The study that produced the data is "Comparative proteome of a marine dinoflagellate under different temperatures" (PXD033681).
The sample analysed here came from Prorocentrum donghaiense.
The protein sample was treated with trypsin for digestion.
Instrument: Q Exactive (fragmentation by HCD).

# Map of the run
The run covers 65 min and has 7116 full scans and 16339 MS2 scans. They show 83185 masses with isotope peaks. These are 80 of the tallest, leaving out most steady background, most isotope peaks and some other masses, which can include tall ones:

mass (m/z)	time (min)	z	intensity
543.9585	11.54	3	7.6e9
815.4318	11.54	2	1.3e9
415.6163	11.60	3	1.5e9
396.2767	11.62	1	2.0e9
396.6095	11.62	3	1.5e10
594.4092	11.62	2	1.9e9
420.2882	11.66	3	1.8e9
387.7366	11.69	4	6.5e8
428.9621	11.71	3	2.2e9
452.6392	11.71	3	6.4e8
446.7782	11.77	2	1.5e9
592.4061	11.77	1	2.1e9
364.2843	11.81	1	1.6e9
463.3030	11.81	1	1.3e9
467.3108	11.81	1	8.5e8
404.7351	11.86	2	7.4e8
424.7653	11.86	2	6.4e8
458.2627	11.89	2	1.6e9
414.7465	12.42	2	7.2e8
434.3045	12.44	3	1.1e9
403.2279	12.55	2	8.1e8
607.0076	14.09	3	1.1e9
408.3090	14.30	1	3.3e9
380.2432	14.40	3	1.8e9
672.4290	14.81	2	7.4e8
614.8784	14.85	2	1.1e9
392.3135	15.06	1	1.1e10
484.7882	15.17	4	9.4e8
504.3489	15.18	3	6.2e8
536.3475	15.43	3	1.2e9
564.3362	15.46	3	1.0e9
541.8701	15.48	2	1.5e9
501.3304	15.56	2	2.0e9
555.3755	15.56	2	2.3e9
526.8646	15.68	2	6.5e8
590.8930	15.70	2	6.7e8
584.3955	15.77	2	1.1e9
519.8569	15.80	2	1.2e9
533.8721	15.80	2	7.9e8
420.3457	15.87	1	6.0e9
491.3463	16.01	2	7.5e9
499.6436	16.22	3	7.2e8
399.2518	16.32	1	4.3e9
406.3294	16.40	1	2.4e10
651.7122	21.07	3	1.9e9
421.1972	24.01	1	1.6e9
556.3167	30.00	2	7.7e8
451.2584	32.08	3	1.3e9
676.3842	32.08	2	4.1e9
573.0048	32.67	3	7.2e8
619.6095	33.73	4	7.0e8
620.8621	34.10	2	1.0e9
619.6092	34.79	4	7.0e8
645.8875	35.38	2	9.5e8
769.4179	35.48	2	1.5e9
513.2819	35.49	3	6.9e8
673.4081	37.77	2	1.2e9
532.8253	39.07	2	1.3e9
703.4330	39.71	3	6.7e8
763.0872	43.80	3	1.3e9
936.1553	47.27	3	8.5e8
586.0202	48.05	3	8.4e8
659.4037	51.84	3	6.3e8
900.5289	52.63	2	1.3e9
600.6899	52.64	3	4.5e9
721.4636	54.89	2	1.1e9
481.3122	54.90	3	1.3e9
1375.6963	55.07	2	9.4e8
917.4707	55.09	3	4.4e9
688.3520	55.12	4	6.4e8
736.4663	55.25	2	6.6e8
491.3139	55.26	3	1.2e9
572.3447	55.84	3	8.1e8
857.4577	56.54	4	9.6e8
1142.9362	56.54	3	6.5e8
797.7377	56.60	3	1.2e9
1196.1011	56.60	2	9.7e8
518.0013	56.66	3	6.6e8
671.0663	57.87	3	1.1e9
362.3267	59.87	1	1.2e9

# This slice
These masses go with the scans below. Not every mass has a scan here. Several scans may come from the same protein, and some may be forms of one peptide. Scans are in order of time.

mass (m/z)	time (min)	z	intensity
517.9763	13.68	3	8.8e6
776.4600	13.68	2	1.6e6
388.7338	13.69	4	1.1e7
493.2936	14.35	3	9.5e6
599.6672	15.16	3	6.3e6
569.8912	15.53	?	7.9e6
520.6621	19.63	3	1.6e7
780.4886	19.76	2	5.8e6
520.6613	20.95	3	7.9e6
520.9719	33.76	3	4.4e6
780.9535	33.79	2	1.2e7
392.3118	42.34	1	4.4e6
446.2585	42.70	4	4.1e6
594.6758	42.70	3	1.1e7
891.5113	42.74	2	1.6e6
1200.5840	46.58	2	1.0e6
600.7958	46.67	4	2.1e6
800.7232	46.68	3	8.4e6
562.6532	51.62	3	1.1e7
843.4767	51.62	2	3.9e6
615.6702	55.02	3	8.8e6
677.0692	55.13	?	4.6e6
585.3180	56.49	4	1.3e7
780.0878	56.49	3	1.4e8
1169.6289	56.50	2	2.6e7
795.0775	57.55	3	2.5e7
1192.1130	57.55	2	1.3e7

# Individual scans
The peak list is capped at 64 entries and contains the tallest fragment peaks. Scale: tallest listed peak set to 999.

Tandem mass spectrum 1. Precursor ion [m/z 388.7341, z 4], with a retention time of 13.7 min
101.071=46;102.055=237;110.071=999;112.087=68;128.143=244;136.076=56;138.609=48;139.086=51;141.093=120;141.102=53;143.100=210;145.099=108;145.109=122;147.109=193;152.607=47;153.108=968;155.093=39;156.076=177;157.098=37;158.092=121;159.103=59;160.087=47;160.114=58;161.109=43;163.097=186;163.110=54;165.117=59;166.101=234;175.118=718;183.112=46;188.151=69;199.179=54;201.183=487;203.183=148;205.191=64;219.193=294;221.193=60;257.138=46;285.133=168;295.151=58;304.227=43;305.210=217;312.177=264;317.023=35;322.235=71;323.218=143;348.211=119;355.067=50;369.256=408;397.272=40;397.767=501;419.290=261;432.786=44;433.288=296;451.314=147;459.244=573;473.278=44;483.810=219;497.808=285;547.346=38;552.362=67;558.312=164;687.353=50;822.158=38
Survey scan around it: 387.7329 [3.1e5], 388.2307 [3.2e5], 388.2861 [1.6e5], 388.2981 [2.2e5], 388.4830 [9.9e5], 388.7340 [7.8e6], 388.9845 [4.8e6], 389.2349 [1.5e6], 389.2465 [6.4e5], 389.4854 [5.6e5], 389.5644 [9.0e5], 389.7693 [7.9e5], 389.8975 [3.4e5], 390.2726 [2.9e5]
Fragment assignments: 175.118 -> y1; 312.177 -> y2; 459.244 -> y3; 558.312 -> y4; 687.353 -> y5; 369.256 -> b1 2+; 397.767 -> b2 2+; 433.288 -> b3 2+; 497.808 -> b4 2+; 547.346 -> b5 2+; 158.092 -> y1-NH3; 295.151 -> y2-NH3; 257.138 -> internal-FH-CO; 285.133 -> internal-FH; 102.055 -> immonium E; 110.071 -> immonium H; 112.087 -> immonium R-NH3; 305.210 -> whole tag
Likeliest peptide: (itraq8)-K(itraq8)GAEVFHR
Match confidence: 99%
Runners-up: none found
Protein: PUB domain-containing protein (PCOR1329_LOCUS30117, A0ABN9SJN9, Prorocentrum cordatum)

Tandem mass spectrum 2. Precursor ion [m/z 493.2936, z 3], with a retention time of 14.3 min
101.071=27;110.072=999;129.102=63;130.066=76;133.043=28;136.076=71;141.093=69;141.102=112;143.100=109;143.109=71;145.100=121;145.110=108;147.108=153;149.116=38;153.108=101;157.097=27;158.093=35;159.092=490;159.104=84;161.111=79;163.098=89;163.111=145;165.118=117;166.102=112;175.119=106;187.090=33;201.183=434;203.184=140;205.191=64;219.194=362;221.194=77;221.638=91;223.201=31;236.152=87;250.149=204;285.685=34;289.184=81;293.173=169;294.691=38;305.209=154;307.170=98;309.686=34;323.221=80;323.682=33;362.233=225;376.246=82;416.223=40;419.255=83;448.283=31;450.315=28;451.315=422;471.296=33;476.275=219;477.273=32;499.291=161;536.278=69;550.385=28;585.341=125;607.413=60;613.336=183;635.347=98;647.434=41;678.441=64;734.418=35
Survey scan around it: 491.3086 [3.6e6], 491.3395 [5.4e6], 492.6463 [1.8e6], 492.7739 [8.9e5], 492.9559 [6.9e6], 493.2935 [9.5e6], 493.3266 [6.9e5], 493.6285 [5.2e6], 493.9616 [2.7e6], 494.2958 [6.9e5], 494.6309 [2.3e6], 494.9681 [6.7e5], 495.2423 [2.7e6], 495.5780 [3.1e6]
Fragment assignments: 451.315 -> y1; 550.385 -> y2; 607.413 -> y3; 678.441 -> y4; 362.233 -> b1; 419.255 -> b2; 476.275 -> b3; 613.336 -> b4; 307.170 -> b4 2+; 448.283 -> a3; 585.341 -> a4; 110.072 -> immonium H; 159.092 -> immonium W; 305.209 -> whole tag
Likeliest peptide: (itraq8)-GGGHWAGVK(itraq8) isolated at M+1
Match confidence: 90%
Runners-up: none found
Protein: Kinesin motor domain-containing protein (PCOR1329_LOCUS52741, A0ABN9UY18, Prorocentrum cordatum)

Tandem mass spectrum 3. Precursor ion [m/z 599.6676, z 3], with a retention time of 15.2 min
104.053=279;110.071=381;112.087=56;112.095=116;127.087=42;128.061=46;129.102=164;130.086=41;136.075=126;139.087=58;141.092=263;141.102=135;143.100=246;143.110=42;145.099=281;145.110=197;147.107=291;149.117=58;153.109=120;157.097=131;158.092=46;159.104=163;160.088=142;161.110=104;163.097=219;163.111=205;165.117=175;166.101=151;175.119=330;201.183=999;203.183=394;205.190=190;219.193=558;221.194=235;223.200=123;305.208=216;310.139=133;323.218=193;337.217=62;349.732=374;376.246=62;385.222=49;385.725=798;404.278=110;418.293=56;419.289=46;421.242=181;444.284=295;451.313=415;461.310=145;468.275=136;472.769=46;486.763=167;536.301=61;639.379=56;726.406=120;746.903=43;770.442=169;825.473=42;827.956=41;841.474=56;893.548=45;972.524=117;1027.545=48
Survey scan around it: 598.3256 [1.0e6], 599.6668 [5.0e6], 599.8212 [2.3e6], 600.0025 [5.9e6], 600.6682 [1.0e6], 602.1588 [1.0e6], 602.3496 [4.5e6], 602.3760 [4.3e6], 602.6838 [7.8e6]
Fragment assignments: 451.313 -> y1; 639.379 -> y3; 726.406 -> y4; 825.473 -> y5; 1027.545 -> y7; 461.310 -> b1; 770.442 -> b4; 385.725 -> b4 2+; 841.474 -> b5; 421.242 -> b5 2+; 972.524 -> b6; 486.763 -> b6 2+; 536.301 -> b7 2+; 310.139 -> internal-PPN(deam); 104.053 -> immonium M; 112.087 -> immonium R-NH3; 305.208 -> whole tag
Likeliest peptide: (itraq8)-RPPN(deam)AMVSGMK(itraq8)
Match confidence: 98%
Runners-up: none found
Protein: COPA/B second beta-propeller domain-containing protein (PCOR1329_LOCUS65758, A0ABN9WF66, Prorocentrum cordatum)

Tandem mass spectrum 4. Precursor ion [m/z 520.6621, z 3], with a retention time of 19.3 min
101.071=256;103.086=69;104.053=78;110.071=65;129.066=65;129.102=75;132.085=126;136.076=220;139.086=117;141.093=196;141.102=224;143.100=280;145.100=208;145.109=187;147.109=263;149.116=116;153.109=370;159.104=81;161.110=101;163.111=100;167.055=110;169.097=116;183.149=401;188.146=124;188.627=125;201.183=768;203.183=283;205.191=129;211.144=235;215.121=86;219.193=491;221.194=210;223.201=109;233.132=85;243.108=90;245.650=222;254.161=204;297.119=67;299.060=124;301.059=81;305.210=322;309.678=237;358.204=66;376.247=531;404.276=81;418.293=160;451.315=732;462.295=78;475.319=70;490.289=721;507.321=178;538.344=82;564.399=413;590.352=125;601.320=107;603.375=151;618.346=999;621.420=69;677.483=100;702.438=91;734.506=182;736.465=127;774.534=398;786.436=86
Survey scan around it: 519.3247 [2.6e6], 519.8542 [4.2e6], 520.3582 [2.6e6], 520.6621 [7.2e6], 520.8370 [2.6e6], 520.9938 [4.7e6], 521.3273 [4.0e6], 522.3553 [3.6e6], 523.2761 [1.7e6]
Fragment assignments: 451.315 -> y1; 564.399 -> y2; 677.483 -> y3; 774.534 -> y4; 376.247 -> b1; 490.289 -> b2; 618.346 -> b3; 786.436 -> b5; 601.320 -> b3-NH3; 462.295 -> a2; 590.352 -> a3; 101.071 -> immonium Q; 305.210 -> whole tag
Likeliest peptide: (itraq8)-ANQPAPLLK(itraq8)
Match confidence: 99%
Runners-up: none found
Protein: Coatomer subunit delta (PCOR1329_LOCUS25487, A0ABN9S0V0, Prorocentrum cordatum)

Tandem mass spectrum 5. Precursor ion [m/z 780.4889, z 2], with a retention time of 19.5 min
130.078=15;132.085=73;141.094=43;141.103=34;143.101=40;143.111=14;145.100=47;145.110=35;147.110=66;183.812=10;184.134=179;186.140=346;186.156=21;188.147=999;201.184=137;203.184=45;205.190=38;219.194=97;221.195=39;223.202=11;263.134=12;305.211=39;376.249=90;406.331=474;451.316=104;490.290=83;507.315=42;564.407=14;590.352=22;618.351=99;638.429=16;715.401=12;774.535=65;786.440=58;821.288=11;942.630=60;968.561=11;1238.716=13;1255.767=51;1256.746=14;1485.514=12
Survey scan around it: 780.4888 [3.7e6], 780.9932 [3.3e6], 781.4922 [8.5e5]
The same neutral mass as scan 4, at another charge and at about the same time. Shared peaks include that scan's b1, b2, b3, b5, y1, y2 and y4.
Fragment assignments: 451.316 -> y1; 564.407 -> y2; 774.535 -> y4; 942.630 -> y6; 376.249 -> b1; 490.290 -> b2; 618.351 -> b3; 715.401 -> b4; 786.440 -> b5; 590.352 -> a3; 305.211 -> whole tag
Likeliest peptide: (itraq8)-ANQPAPLLK(itraq8)
Match confidence: 99%
Runners-up: none found
Protein: Coatomer subunit delta (PCOR1329_LOCUS25487, A0ABN9S0V0, Prorocentrum cordatum)

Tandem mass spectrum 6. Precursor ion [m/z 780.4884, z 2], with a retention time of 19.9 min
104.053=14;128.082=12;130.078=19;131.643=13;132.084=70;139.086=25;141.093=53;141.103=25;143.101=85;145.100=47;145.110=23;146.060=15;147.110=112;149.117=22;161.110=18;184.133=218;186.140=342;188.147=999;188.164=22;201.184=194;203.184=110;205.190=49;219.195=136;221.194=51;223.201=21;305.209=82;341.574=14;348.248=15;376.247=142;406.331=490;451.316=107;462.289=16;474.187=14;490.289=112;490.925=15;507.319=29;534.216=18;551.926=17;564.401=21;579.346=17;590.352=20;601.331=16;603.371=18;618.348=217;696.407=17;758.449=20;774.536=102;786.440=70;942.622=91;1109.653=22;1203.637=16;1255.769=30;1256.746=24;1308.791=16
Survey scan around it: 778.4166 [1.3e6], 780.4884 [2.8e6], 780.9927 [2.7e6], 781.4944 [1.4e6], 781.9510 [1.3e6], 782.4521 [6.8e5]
The same precursor as scan 5 and at about the same time. Shared peaks include scan 5's b1, b2, b3, b5, y1, y2, y4 and y6.
Fragment assignments: 451.316 -> y1; 564.401 -> y2; 774.536 -> y4; 942.622 -> y6; 376.247 -> b1; 490.289 -> b2; 618.348 -> b3; 786.440 -> b5; 1109.653 -> b8; 601.331 -> b3-NH3; 348.248 -> a1; 462.289 -> a2; 590.352 -> a3; 305.209 -> whole tag
Likeliest peptide: (itraq8)-ANQPAPLLK(itraq8)
Match confidence: 99%
Runners-up: none found
Protein: Coatomer subunit delta (PCOR1329_LOCUS25487, A0ABN9S0V0, Prorocentrum cordatum)

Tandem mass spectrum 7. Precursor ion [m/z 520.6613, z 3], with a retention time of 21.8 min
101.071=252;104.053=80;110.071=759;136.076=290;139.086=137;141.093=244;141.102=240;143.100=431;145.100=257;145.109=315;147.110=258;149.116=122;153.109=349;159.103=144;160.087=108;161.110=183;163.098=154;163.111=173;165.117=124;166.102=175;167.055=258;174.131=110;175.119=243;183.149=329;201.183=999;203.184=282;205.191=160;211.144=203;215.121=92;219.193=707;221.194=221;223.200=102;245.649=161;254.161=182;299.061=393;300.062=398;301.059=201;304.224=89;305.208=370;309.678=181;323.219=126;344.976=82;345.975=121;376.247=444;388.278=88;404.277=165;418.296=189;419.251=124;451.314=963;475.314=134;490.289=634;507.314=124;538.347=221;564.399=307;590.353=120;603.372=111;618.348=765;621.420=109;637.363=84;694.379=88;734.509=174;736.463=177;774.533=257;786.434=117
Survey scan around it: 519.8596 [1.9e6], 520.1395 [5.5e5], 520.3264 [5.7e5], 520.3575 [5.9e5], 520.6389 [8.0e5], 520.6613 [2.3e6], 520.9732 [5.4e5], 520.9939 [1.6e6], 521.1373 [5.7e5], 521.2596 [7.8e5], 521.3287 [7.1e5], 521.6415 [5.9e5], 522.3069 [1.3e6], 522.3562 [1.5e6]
Same neutral mass as scan 6, at another charge, but 2 min later. Recurring here: that scan's b1, b2, b3, b5, y1, y2 and y4.
Fragment assignments: 451.314 -> y1; 564.399 -> y2; 774.533 -> y4; 376.247 -> b1; 490.289 -> b2; 618.348 -> b3; 786.434 -> b5; 590.353 -> a3; 101.071 -> immonium Q; 305.208 -> whole tag
Likeliest peptide: (itraq8)-ANQPAPLLK(itraq8)
Match confidence: 99%
Runners-up: none found
Protein: Coatomer subunit delta (PCOR1329_LOCUS25487, A0ABN9S0V0, Prorocentrum cordatum)

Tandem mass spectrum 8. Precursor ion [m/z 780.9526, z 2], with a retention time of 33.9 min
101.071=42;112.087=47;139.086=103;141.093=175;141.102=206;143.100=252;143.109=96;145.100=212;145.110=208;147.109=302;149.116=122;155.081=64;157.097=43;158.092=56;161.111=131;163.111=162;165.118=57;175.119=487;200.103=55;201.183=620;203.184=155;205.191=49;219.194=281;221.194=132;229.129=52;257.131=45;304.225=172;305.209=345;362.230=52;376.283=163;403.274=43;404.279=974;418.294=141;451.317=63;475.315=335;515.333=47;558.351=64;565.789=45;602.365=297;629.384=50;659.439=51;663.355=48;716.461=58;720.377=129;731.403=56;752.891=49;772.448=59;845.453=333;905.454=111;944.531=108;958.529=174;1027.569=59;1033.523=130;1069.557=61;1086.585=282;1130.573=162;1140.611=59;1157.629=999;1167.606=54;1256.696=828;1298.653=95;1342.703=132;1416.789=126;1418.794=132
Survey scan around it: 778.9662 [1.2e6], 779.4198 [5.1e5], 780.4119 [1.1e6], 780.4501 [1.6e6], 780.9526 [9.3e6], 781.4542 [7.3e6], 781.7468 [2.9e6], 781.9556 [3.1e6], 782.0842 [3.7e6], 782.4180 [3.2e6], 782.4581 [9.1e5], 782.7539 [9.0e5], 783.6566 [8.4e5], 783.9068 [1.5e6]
Fragment assignments: 175.119 -> y1; 515.333 -> y5; 602.365 -> y6; 731.403 -> y7; 845.453 -> y8; 958.529 -> y9; 1086.585 -> y10; 1157.629 -> y11; 404.279 -> b1; 475.315 -> b2; 716.461 -> b4; 158.092 -> y1-NH3; 229.129 -> y2-NH3; 1069.557 -> y10-NH3; 1140.611 -> y11-NH3; 376.283 -> a1; 772.448 -> parent-NH3 2+; 101.071 -> immonium Q; 112.087 -> immonium R-NH3
Likeliest peptide: (itraq8)-VAQLNESGVLAR
Match confidence: 99%
Runners-up: none found
Protein: Kinesin motor domain-containing protein (PCOR1329_LOCUS52741, A0ABN9UY18, Prorocentrum cordatum)

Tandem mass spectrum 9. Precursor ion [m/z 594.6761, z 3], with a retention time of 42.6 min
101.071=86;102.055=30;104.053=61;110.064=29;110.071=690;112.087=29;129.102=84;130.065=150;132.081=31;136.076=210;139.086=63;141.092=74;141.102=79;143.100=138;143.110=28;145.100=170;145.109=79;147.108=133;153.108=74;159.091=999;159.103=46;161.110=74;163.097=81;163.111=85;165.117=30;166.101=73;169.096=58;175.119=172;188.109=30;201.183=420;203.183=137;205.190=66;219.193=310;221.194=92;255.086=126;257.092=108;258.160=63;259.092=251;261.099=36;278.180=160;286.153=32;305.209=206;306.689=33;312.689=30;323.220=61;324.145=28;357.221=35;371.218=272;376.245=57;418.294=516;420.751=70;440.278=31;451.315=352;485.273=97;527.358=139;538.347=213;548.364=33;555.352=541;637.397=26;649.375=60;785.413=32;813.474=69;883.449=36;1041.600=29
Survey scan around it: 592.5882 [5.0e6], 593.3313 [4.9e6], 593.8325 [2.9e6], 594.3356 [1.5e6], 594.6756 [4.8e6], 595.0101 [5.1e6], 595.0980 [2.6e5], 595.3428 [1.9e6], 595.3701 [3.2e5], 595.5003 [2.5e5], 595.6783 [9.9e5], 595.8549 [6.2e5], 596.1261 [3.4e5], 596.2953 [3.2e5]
Fragment assignments: 451.315 -> y1; 538.347 -> y2; 813.474 -> y4; 418.294 -> b1; 555.352 -> b2; 278.180 -> b2 2+; 371.218 -> b3 2+; 420.751 -> b4 2+; 485.273 -> b5 2+; 649.375 -> y3-NH3; 527.358 -> a2; 258.160 -> internal-WV-CO; 286.153 -> internal-WV; 324.145 -> internal-HW; 101.071 -> immonium Q; 102.055 -> immonium E; 110.071 -> immonium H; 159.091 -> immonium W; 305.209 -> whole tag
Likeliest peptide: (itraq8)-LHWVEFQSK(itraq8)
Match confidence: 99%
Runners-up: none found
Protein: V-type proton ATPase subunit a (PCOR1329_LOCUS44305, A0ABN9U1B6, Prorocentrum cordatum)

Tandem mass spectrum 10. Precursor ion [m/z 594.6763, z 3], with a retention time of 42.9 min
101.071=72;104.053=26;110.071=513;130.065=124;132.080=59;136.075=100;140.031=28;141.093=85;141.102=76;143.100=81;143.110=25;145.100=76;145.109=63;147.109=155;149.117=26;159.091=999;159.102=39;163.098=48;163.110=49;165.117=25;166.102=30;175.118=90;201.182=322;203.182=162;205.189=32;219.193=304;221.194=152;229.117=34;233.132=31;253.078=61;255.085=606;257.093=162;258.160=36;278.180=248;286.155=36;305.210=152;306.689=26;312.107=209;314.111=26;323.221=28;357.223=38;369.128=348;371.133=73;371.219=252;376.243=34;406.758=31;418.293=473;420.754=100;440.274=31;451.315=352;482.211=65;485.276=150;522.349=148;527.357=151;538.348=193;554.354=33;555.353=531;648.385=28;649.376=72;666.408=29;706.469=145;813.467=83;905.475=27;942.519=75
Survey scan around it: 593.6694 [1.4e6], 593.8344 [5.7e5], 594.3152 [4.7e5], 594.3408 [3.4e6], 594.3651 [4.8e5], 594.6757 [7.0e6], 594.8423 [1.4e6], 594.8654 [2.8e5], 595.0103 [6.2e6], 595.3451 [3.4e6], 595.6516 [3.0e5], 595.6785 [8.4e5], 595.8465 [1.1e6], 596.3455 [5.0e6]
The same precursor as scan 9 and at about the same time. Shared peaks include that scan's b2, b2 2+, b3 2+, b4 2+, b5 2+, y1, y2 and y4.
Fragment assignments: 451.315 -> y1; 538.348 -> y2; 666.408 -> y3; 813.467 -> y4; 942.519 -> y5; 418.293 -> b1; 555.353 -> b2; 278.180 -> b2 2+; 371.219 -> b3 2+; 420.754 -> b4 2+; 485.276 -> b5 2+; 649.376 -> y3-NH3; 527.357 -> a2; 229.117 -> internal-VE; 258.160 -> internal-WV-CO; 286.155 -> internal-WV; 101.071 -> immonium Q; 110.071 -> immonium H; 159.091 -> immonium W; 305.210 -> whole tag
Likeliest peptide: (itraq8)-LHWVEFQSK(itraq8)
Match confidence: 99%
Runners-up: none found
Protein: V-type proton ATPase subunit a (PCOR1329_LOCUS44305, A0ABN9U1B6, Prorocentrum cordatum)

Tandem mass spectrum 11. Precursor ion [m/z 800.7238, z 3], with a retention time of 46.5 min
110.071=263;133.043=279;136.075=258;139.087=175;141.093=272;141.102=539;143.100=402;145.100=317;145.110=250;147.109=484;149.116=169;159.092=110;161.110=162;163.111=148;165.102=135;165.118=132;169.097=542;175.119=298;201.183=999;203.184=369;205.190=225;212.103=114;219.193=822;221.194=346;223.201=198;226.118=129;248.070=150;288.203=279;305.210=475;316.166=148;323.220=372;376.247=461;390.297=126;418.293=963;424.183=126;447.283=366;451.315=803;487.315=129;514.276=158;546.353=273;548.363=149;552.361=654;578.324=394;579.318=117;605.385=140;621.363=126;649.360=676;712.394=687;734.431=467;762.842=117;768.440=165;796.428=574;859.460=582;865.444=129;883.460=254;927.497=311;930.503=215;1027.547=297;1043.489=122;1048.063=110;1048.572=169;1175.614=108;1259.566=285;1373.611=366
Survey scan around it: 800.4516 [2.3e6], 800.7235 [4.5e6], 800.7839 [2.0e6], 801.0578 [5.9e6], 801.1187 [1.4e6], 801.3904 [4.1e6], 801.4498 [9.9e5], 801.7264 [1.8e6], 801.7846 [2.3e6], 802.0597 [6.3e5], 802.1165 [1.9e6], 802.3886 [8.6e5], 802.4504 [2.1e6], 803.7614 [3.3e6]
Fragment assignments: 451.315 -> y1; 552.361 -> y2; 712.394 -> y3; 859.460 -> y4; 930.503 -> y5; 1027.547 -> y6; 514.276 -> y6 2+; 418.293 -> b1; 578.324 -> b2; 649.360 -> b3; 796.428 -> b4; 883.460 -> b5; 1043.489 -> b6; 1259.566 -> b8; 1373.611 -> b9; 865.444 -> b5-H2O; 390.297 -> a1; 621.363 -> a3; 316.166 -> internal-PAF; 133.043 -> immonium C(cam); 305.210 -> whole tag
Likeliest peptide: (itraq8)-IC(cam)AFSC(cam)TDNPAFC(cam)TK(itraq8)
Match confidence: 99%
Runners-up: none found
Protein: Uncharacterized protein (PCOR1329_LOCUS65007, A0ABN9W8K9, Prorocentrum cordatum)

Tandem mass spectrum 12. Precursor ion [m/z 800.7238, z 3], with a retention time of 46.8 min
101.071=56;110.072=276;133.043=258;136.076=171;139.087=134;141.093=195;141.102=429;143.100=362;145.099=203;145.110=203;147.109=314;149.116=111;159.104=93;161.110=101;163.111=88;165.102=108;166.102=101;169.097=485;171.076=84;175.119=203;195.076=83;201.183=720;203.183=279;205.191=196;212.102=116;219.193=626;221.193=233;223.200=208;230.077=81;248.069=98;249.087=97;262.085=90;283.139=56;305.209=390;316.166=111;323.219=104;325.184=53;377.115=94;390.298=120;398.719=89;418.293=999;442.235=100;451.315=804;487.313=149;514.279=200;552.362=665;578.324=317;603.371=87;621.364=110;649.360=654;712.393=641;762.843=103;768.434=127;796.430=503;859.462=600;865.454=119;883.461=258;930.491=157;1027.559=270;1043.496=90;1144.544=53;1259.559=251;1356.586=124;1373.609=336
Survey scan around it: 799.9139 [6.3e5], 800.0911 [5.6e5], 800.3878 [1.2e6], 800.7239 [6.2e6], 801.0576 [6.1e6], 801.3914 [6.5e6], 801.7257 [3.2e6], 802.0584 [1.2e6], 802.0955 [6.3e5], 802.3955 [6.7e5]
The same precursor as scan 11 and at about the same time. Shared peaks include that scan's b9, y1, y2, y3, y4, y5, y6 and y6 2+.
Fragment assignments: 451.315 -> y1; 552.362 -> y2; 712.393 -> y3; 859.462 -> y4; 930.491 -> y5; 1027.559 -> y6; 514.279 -> y6 2+; 418.293 -> b1; 578.324 -> b2; 649.360 -> b3; 796.430 -> b4; 883.461 -> b5; 1043.496 -> b6; 1144.544 -> b7; 1259.559 -> b8; 1373.609 -> b9; 865.454 -> b5-H2O; 1356.586 -> b9-NH3; 390.298 -> a1; 621.364 -> a3; 768.434 -> a4; 141.102 -> internal-PA-CO; 169.097 -> internal-PA; 212.102 -> internal-NP; 230.077 -> internal-DN; 248.069 -> internal-SC(cam); 262.085 -> internal-C(cam)T; 283.139 -> internal-NPA; 316.166 -> internal-PAF; 133.043 -> immonium C(cam); 305.209 -> whole tag
Likeliest peptide: (itraq8)-IC(cam)AFSC(cam)TDNPAFC(cam)TK(itraq8)
Match confidence: 99%
Runners-up: none found
Protein: Uncharacterized protein (PCOR1329_LOCUS65007, A0ABN9W8K9, Prorocentrum cordatum)

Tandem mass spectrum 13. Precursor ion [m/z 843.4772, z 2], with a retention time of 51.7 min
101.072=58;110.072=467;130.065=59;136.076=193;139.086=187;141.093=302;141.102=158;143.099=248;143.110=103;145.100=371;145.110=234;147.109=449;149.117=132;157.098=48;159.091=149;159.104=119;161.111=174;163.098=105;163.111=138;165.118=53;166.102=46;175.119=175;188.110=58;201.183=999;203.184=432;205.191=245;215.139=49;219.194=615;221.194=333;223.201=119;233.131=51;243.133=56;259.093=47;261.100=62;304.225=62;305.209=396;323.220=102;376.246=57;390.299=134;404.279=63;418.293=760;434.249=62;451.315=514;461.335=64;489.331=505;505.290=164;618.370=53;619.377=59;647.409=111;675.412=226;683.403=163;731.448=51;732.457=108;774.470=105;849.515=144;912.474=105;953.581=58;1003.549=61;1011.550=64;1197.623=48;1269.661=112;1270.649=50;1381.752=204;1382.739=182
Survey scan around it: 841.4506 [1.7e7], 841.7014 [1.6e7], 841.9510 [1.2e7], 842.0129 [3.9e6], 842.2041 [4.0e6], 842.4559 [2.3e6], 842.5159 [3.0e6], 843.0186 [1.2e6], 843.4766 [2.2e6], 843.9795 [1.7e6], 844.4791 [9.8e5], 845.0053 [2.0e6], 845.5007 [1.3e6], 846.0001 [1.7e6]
Fragment assignments: 451.315 -> y1; 683.403 -> y3; 912.474 -> y5; 1011.550 -> y6; 1197.623 -> y7; 418.293 -> b1; 489.331 -> b2; 675.412 -> b3; 774.470 -> b4; 1003.549 -> b6; 390.299 -> a1; 461.335 -> a2; 647.409 -> a3; 159.091 -> immonium W; 305.209 -> whole tag
Likeliest peptide: (itraq8)-LAWVNDTMK(itraq8)
Match confidence: 99%
Runners-up: none found
Protein: Succinate dehydrogenase [ubiquinone] iron-sulfur subunit, mitochondrial (PCOR1329_LOCUS48411, A0ABN9UGU4, Prorocentrum cordatum)

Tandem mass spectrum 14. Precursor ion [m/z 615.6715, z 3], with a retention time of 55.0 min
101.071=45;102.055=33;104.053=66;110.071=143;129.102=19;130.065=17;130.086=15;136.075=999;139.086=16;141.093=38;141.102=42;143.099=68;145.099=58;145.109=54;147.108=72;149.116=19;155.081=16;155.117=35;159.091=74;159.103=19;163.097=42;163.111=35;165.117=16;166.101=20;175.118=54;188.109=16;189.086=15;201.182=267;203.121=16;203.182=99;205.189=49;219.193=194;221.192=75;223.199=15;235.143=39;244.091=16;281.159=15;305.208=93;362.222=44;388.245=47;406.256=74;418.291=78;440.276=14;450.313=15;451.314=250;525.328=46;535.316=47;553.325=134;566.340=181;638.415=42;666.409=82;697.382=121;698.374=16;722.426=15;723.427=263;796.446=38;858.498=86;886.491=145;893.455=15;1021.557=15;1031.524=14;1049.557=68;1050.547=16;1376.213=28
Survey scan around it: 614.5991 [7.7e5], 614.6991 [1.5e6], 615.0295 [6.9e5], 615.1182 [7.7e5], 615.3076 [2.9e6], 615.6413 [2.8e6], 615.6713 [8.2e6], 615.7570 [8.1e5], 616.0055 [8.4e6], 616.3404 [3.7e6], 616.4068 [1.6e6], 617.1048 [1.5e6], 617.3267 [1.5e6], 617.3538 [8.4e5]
Fragment assignments: 451.314 -> y1; 566.340 -> y2; 697.382 -> y3; 796.446 -> y4; 406.256 -> b1; 553.325 -> b2; 666.409 -> b3; 723.427 -> b4; 886.491 -> b5; 1049.557 -> b6; 535.316 -> b2-H2O; 525.328 -> a2; 638.415 -> a3; 858.498 -> a5; 1021.557 -> a6; 104.053 -> immonium M; 136.075 -> immonium Y; 305.208 -> whole tag
Likeliest peptide: (itraq8)-TFIGYYVMDK(itraq8)
Match confidence: 99%
Runners-up: none found
Protein: RNA helicase (PCOR1329_LOCUS68754, A0ABN9WMF3, Prorocentrum cordatum)

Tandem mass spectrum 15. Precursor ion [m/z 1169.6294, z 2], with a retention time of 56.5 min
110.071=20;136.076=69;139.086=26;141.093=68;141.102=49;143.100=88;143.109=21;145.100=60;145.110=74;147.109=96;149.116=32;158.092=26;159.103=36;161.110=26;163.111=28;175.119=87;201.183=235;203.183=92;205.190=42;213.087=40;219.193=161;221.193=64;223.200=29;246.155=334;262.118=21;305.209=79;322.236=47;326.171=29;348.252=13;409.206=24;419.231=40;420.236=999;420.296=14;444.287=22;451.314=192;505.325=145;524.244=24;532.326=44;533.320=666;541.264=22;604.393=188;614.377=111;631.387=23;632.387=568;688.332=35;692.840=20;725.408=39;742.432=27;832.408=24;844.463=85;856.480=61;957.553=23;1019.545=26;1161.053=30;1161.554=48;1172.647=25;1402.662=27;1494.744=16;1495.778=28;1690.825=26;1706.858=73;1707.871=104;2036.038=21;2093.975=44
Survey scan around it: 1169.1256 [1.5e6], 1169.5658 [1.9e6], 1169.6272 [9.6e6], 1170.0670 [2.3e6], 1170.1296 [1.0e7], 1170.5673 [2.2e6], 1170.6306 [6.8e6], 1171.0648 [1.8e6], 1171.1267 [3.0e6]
Fragment assignments: 451.314 -> y1; 614.377 -> y2; 742.432 -> y3; 856.480 -> y4; 1019.545 -> y5; 1706.858 -> y11; 420.236 -> b1; 533.320 -> b2; 632.387 -> b3; 844.463 -> b5; 957.553 -> b6; 1172.647 -> b8; 725.408 -> y3-NH3; 505.325 -> a2; 604.393 -> a3; 213.087 -> internal-PD; 262.118 -> internal-NF; 326.171 -> internal-PDL; 136.076 -> immonium Y; 305.209 -> whole tag; 1707.871 -> y11 isotope
Likeliest peptide: (itraq8)-DLVPDLTNFYNQYK(itraq8)
Match confidence: 99%
Runners-up: none found
Protein: Succinate dehydrogenase [ubiquinone] iron-sulfur subunit, mitochondrial (PCOR1329_LOCUS48411, A0ABN9UGU4, Prorocentrum cordatum)

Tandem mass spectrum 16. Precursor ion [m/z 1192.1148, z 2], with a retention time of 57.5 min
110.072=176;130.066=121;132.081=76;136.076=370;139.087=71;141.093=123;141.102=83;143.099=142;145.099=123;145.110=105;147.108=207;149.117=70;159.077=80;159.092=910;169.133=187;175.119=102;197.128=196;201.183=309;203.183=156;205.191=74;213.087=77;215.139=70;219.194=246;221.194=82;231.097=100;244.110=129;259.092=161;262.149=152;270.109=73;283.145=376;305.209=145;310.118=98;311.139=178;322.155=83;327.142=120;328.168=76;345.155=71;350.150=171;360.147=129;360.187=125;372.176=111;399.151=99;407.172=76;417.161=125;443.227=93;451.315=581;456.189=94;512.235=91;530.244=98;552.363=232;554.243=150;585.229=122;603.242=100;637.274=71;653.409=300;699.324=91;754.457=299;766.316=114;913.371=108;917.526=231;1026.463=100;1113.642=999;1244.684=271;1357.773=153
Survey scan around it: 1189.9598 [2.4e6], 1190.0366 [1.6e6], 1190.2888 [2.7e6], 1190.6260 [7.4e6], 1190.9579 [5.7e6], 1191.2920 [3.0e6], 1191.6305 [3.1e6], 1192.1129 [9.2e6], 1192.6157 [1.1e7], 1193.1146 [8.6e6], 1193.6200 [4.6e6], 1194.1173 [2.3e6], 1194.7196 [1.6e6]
Fragment assignments: 451.315 -> y1; 552.363 -> y2; 653.409 -> y3; 754.457 -> y4; 917.526 -> y5; 1113.642 -> y7; 1244.684 -> y8; 1357.773 -> y9; 311.139 -> b2; 554.243 -> b4; 913.371 -> b7; 1026.463 -> b8; 637.274 -> b5-H2O; 766.316 -> b6-H2O; 283.145 -> a2; 159.077 -> internal-GT; 169.133 -> internal-PV-CO; 197.128 -> internal-PV; 213.087 -> internal-TE-H2O; 231.097 -> internal-TE; 259.092 -> internal-EE; 322.155 -> internal-YW-CO; 327.142 -> internal-WGT-H2O; 328.168 -> internal-MPV; 345.155 -> internal-WGT; 350.150 -> internal-YW; 372.176 -> internal-EEI; 407.172 -> internal-YWG; 417.161 -> internal-GTEE; 136.076 -> immonium Y; 159.092 -> immonium W
Likeliest peptide: FYWGTEEILMPVYTTTK(itraq8)
Match confidence: 99%
Runners-up: none found
Protein: ATP-citrate synthase (PCOR1329_LOCUS11703, A0ABN9QJ18, Prorocentrum cordatum)

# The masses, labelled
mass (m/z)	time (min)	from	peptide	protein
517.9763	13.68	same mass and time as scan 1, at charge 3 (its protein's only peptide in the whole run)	(itraq8)-K(itraq8)GAEVFHR	PUB domain-containing protein (A0ABN9SJN9) (rests on one peptide)
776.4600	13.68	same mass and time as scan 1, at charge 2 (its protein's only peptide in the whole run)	(itraq8)-K(itraq8)GAEVFHR	PUB domain-containing protein (A0ABN9SJN9) (rests on one peptide)
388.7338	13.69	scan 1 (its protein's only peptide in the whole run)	(itraq8)-K(itraq8)GAEVFHR	PUB domain-containing protein (A0ABN9SJN9) (rests on one peptide)
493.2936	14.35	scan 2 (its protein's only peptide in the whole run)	(itraq8)-GGGHWAGVK(itraq8) isolated at M+1	Kinesin motor domain-containing protein (A0ABN9UY18) (rests on one peptide)
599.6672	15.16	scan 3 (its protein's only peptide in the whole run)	(itraq8)-RPPN(deam)AMVSGMK(itraq8)	COPA/B second beta-propeller domain-containing protein (A0ABN9WF66) (rests on one peptide)
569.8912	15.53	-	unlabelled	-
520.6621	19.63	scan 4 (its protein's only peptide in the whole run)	(itraq8)-ANQPAPLLK(itraq8)	Coatomer subunit delta (A0ABN9S0V0) (rests on one peptide)
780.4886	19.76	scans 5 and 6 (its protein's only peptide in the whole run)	(itraq8)-ANQPAPLLK(itraq8)	Coatomer subunit delta (A0ABN9S0V0) (rests on one peptide)
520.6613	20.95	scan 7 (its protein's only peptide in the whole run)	(itraq8)-ANQPAPLLK(itraq8)	Coatomer subunit delta (A0ABN9S0V0) (rests on one peptide)
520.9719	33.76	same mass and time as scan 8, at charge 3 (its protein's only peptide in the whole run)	(itraq8)-VAQLNESGVLAR	Kinesin motor domain-containing protein (A0ABN9UY18) (rests on one peptide)
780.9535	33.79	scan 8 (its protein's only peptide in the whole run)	(itraq8)-VAQLNESGVLAR	Kinesin motor domain-containing protein (A0ABN9UY18) (rests on one peptide)
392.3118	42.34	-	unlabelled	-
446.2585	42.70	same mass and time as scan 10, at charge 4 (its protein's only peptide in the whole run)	(itraq8)-LHWVEFQSK(itraq8)	V-type proton ATPase subunit a (A0ABN9U1B6) (rests on one peptide)
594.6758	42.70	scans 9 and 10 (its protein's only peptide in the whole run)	(itraq8)-LHWVEFQSK(itraq8)	V-type proton ATPase subunit a (A0ABN9U1B6) (rests on one peptide)
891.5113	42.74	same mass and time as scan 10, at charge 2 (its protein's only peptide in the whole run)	(itraq8)-LHWVEFQSK(itraq8)	V-type proton ATPase subunit a (A0ABN9U1B6) (rests on one peptide)
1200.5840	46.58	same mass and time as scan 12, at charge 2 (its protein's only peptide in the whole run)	(itraq8)-IC(cam)AFSC(cam)TDNPAFC(cam)TK(itraq8)	Uncharacterized protein (A0ABN9W8K9) (rests on one peptide)
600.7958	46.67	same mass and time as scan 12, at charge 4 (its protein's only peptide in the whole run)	(itraq8)-IC(cam)AFSC(cam)TDNPAFC(cam)TK(itraq8)	Uncharacterized protein (A0ABN9W8K9) (rests on one peptide)
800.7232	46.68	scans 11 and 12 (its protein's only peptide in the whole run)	(itraq8)-IC(cam)AFSC(cam)TDNPAFC(cam)TK(itraq8)	Uncharacterized protein (A0ABN9W8K9) (rests on one peptide)
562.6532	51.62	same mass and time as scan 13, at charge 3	(itraq8)-LAWVNDTMK(itraq8)	Succinate dehydrogenase [ubiquinone] iron-sulfur subunit, mitochondrial (A0ABN9UGU4)
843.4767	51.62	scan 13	(itraq8)-LAWVNDTMK(itraq8)	Succinate dehydrogenase [ubiquinone] iron-sulfur subunit, mitochondrial (A0ABN9UGU4)
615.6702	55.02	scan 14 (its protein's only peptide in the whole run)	(itraq8)-TFIGYYVMDK(itraq8)	RNA helicase (A0ABN9WMF3) (rests on one peptide)
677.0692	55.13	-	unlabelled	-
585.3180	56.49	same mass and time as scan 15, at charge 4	(itraq8)-DLVPDLTNFYNQYK(itraq8)	Succinate dehydrogenase [ubiquinone] iron-sulfur subunit, mitochondrial (A0ABN9UGU4)
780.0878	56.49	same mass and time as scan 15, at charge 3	(itraq8)-DLVPDLTNFYNQYK(itraq8)	Succinate dehydrogenase [ubiquinone] iron-sulfur subunit, mitochondrial (A0ABN9UGU4)
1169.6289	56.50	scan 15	(itraq8)-DLVPDLTNFYNQYK(itraq8)	Succinate dehydrogenase [ubiquinone] iron-sulfur subunit, mitochondrial (A0ABN9UGU4)
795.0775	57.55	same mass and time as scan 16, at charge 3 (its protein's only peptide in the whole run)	FYWGTEEILMPVYTTTK(itraq8)	ATP-citrate synthase (A0ABN9QJ18) (rests on one peptide)
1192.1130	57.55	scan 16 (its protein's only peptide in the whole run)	FYWGTEEILMPVYTTTK(itraq8)	ATP-citrate synthase (A0ABN9QJ18) (rests on one peptide)

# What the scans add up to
- Scans 2 and 8: 2 peptides of Kinesin motor domain-containing protein (PCOR1329_LOCUS52741, A0ABN9UY18, Prorocentrum cordatum). These scans cover residues 798-806 and 982-993 of its 1369 residues.
- Scans 13 and 15: 2 peptides of Succinate dehydrogenase [ubiquinone] iron-sulfur subunit, mitochondrial (PCOR1329_LOCUS48411, A0ABN9UGU4, Prorocentrum cordatum). These scans cover residues 139-152 and 232-240 of its 300 residues.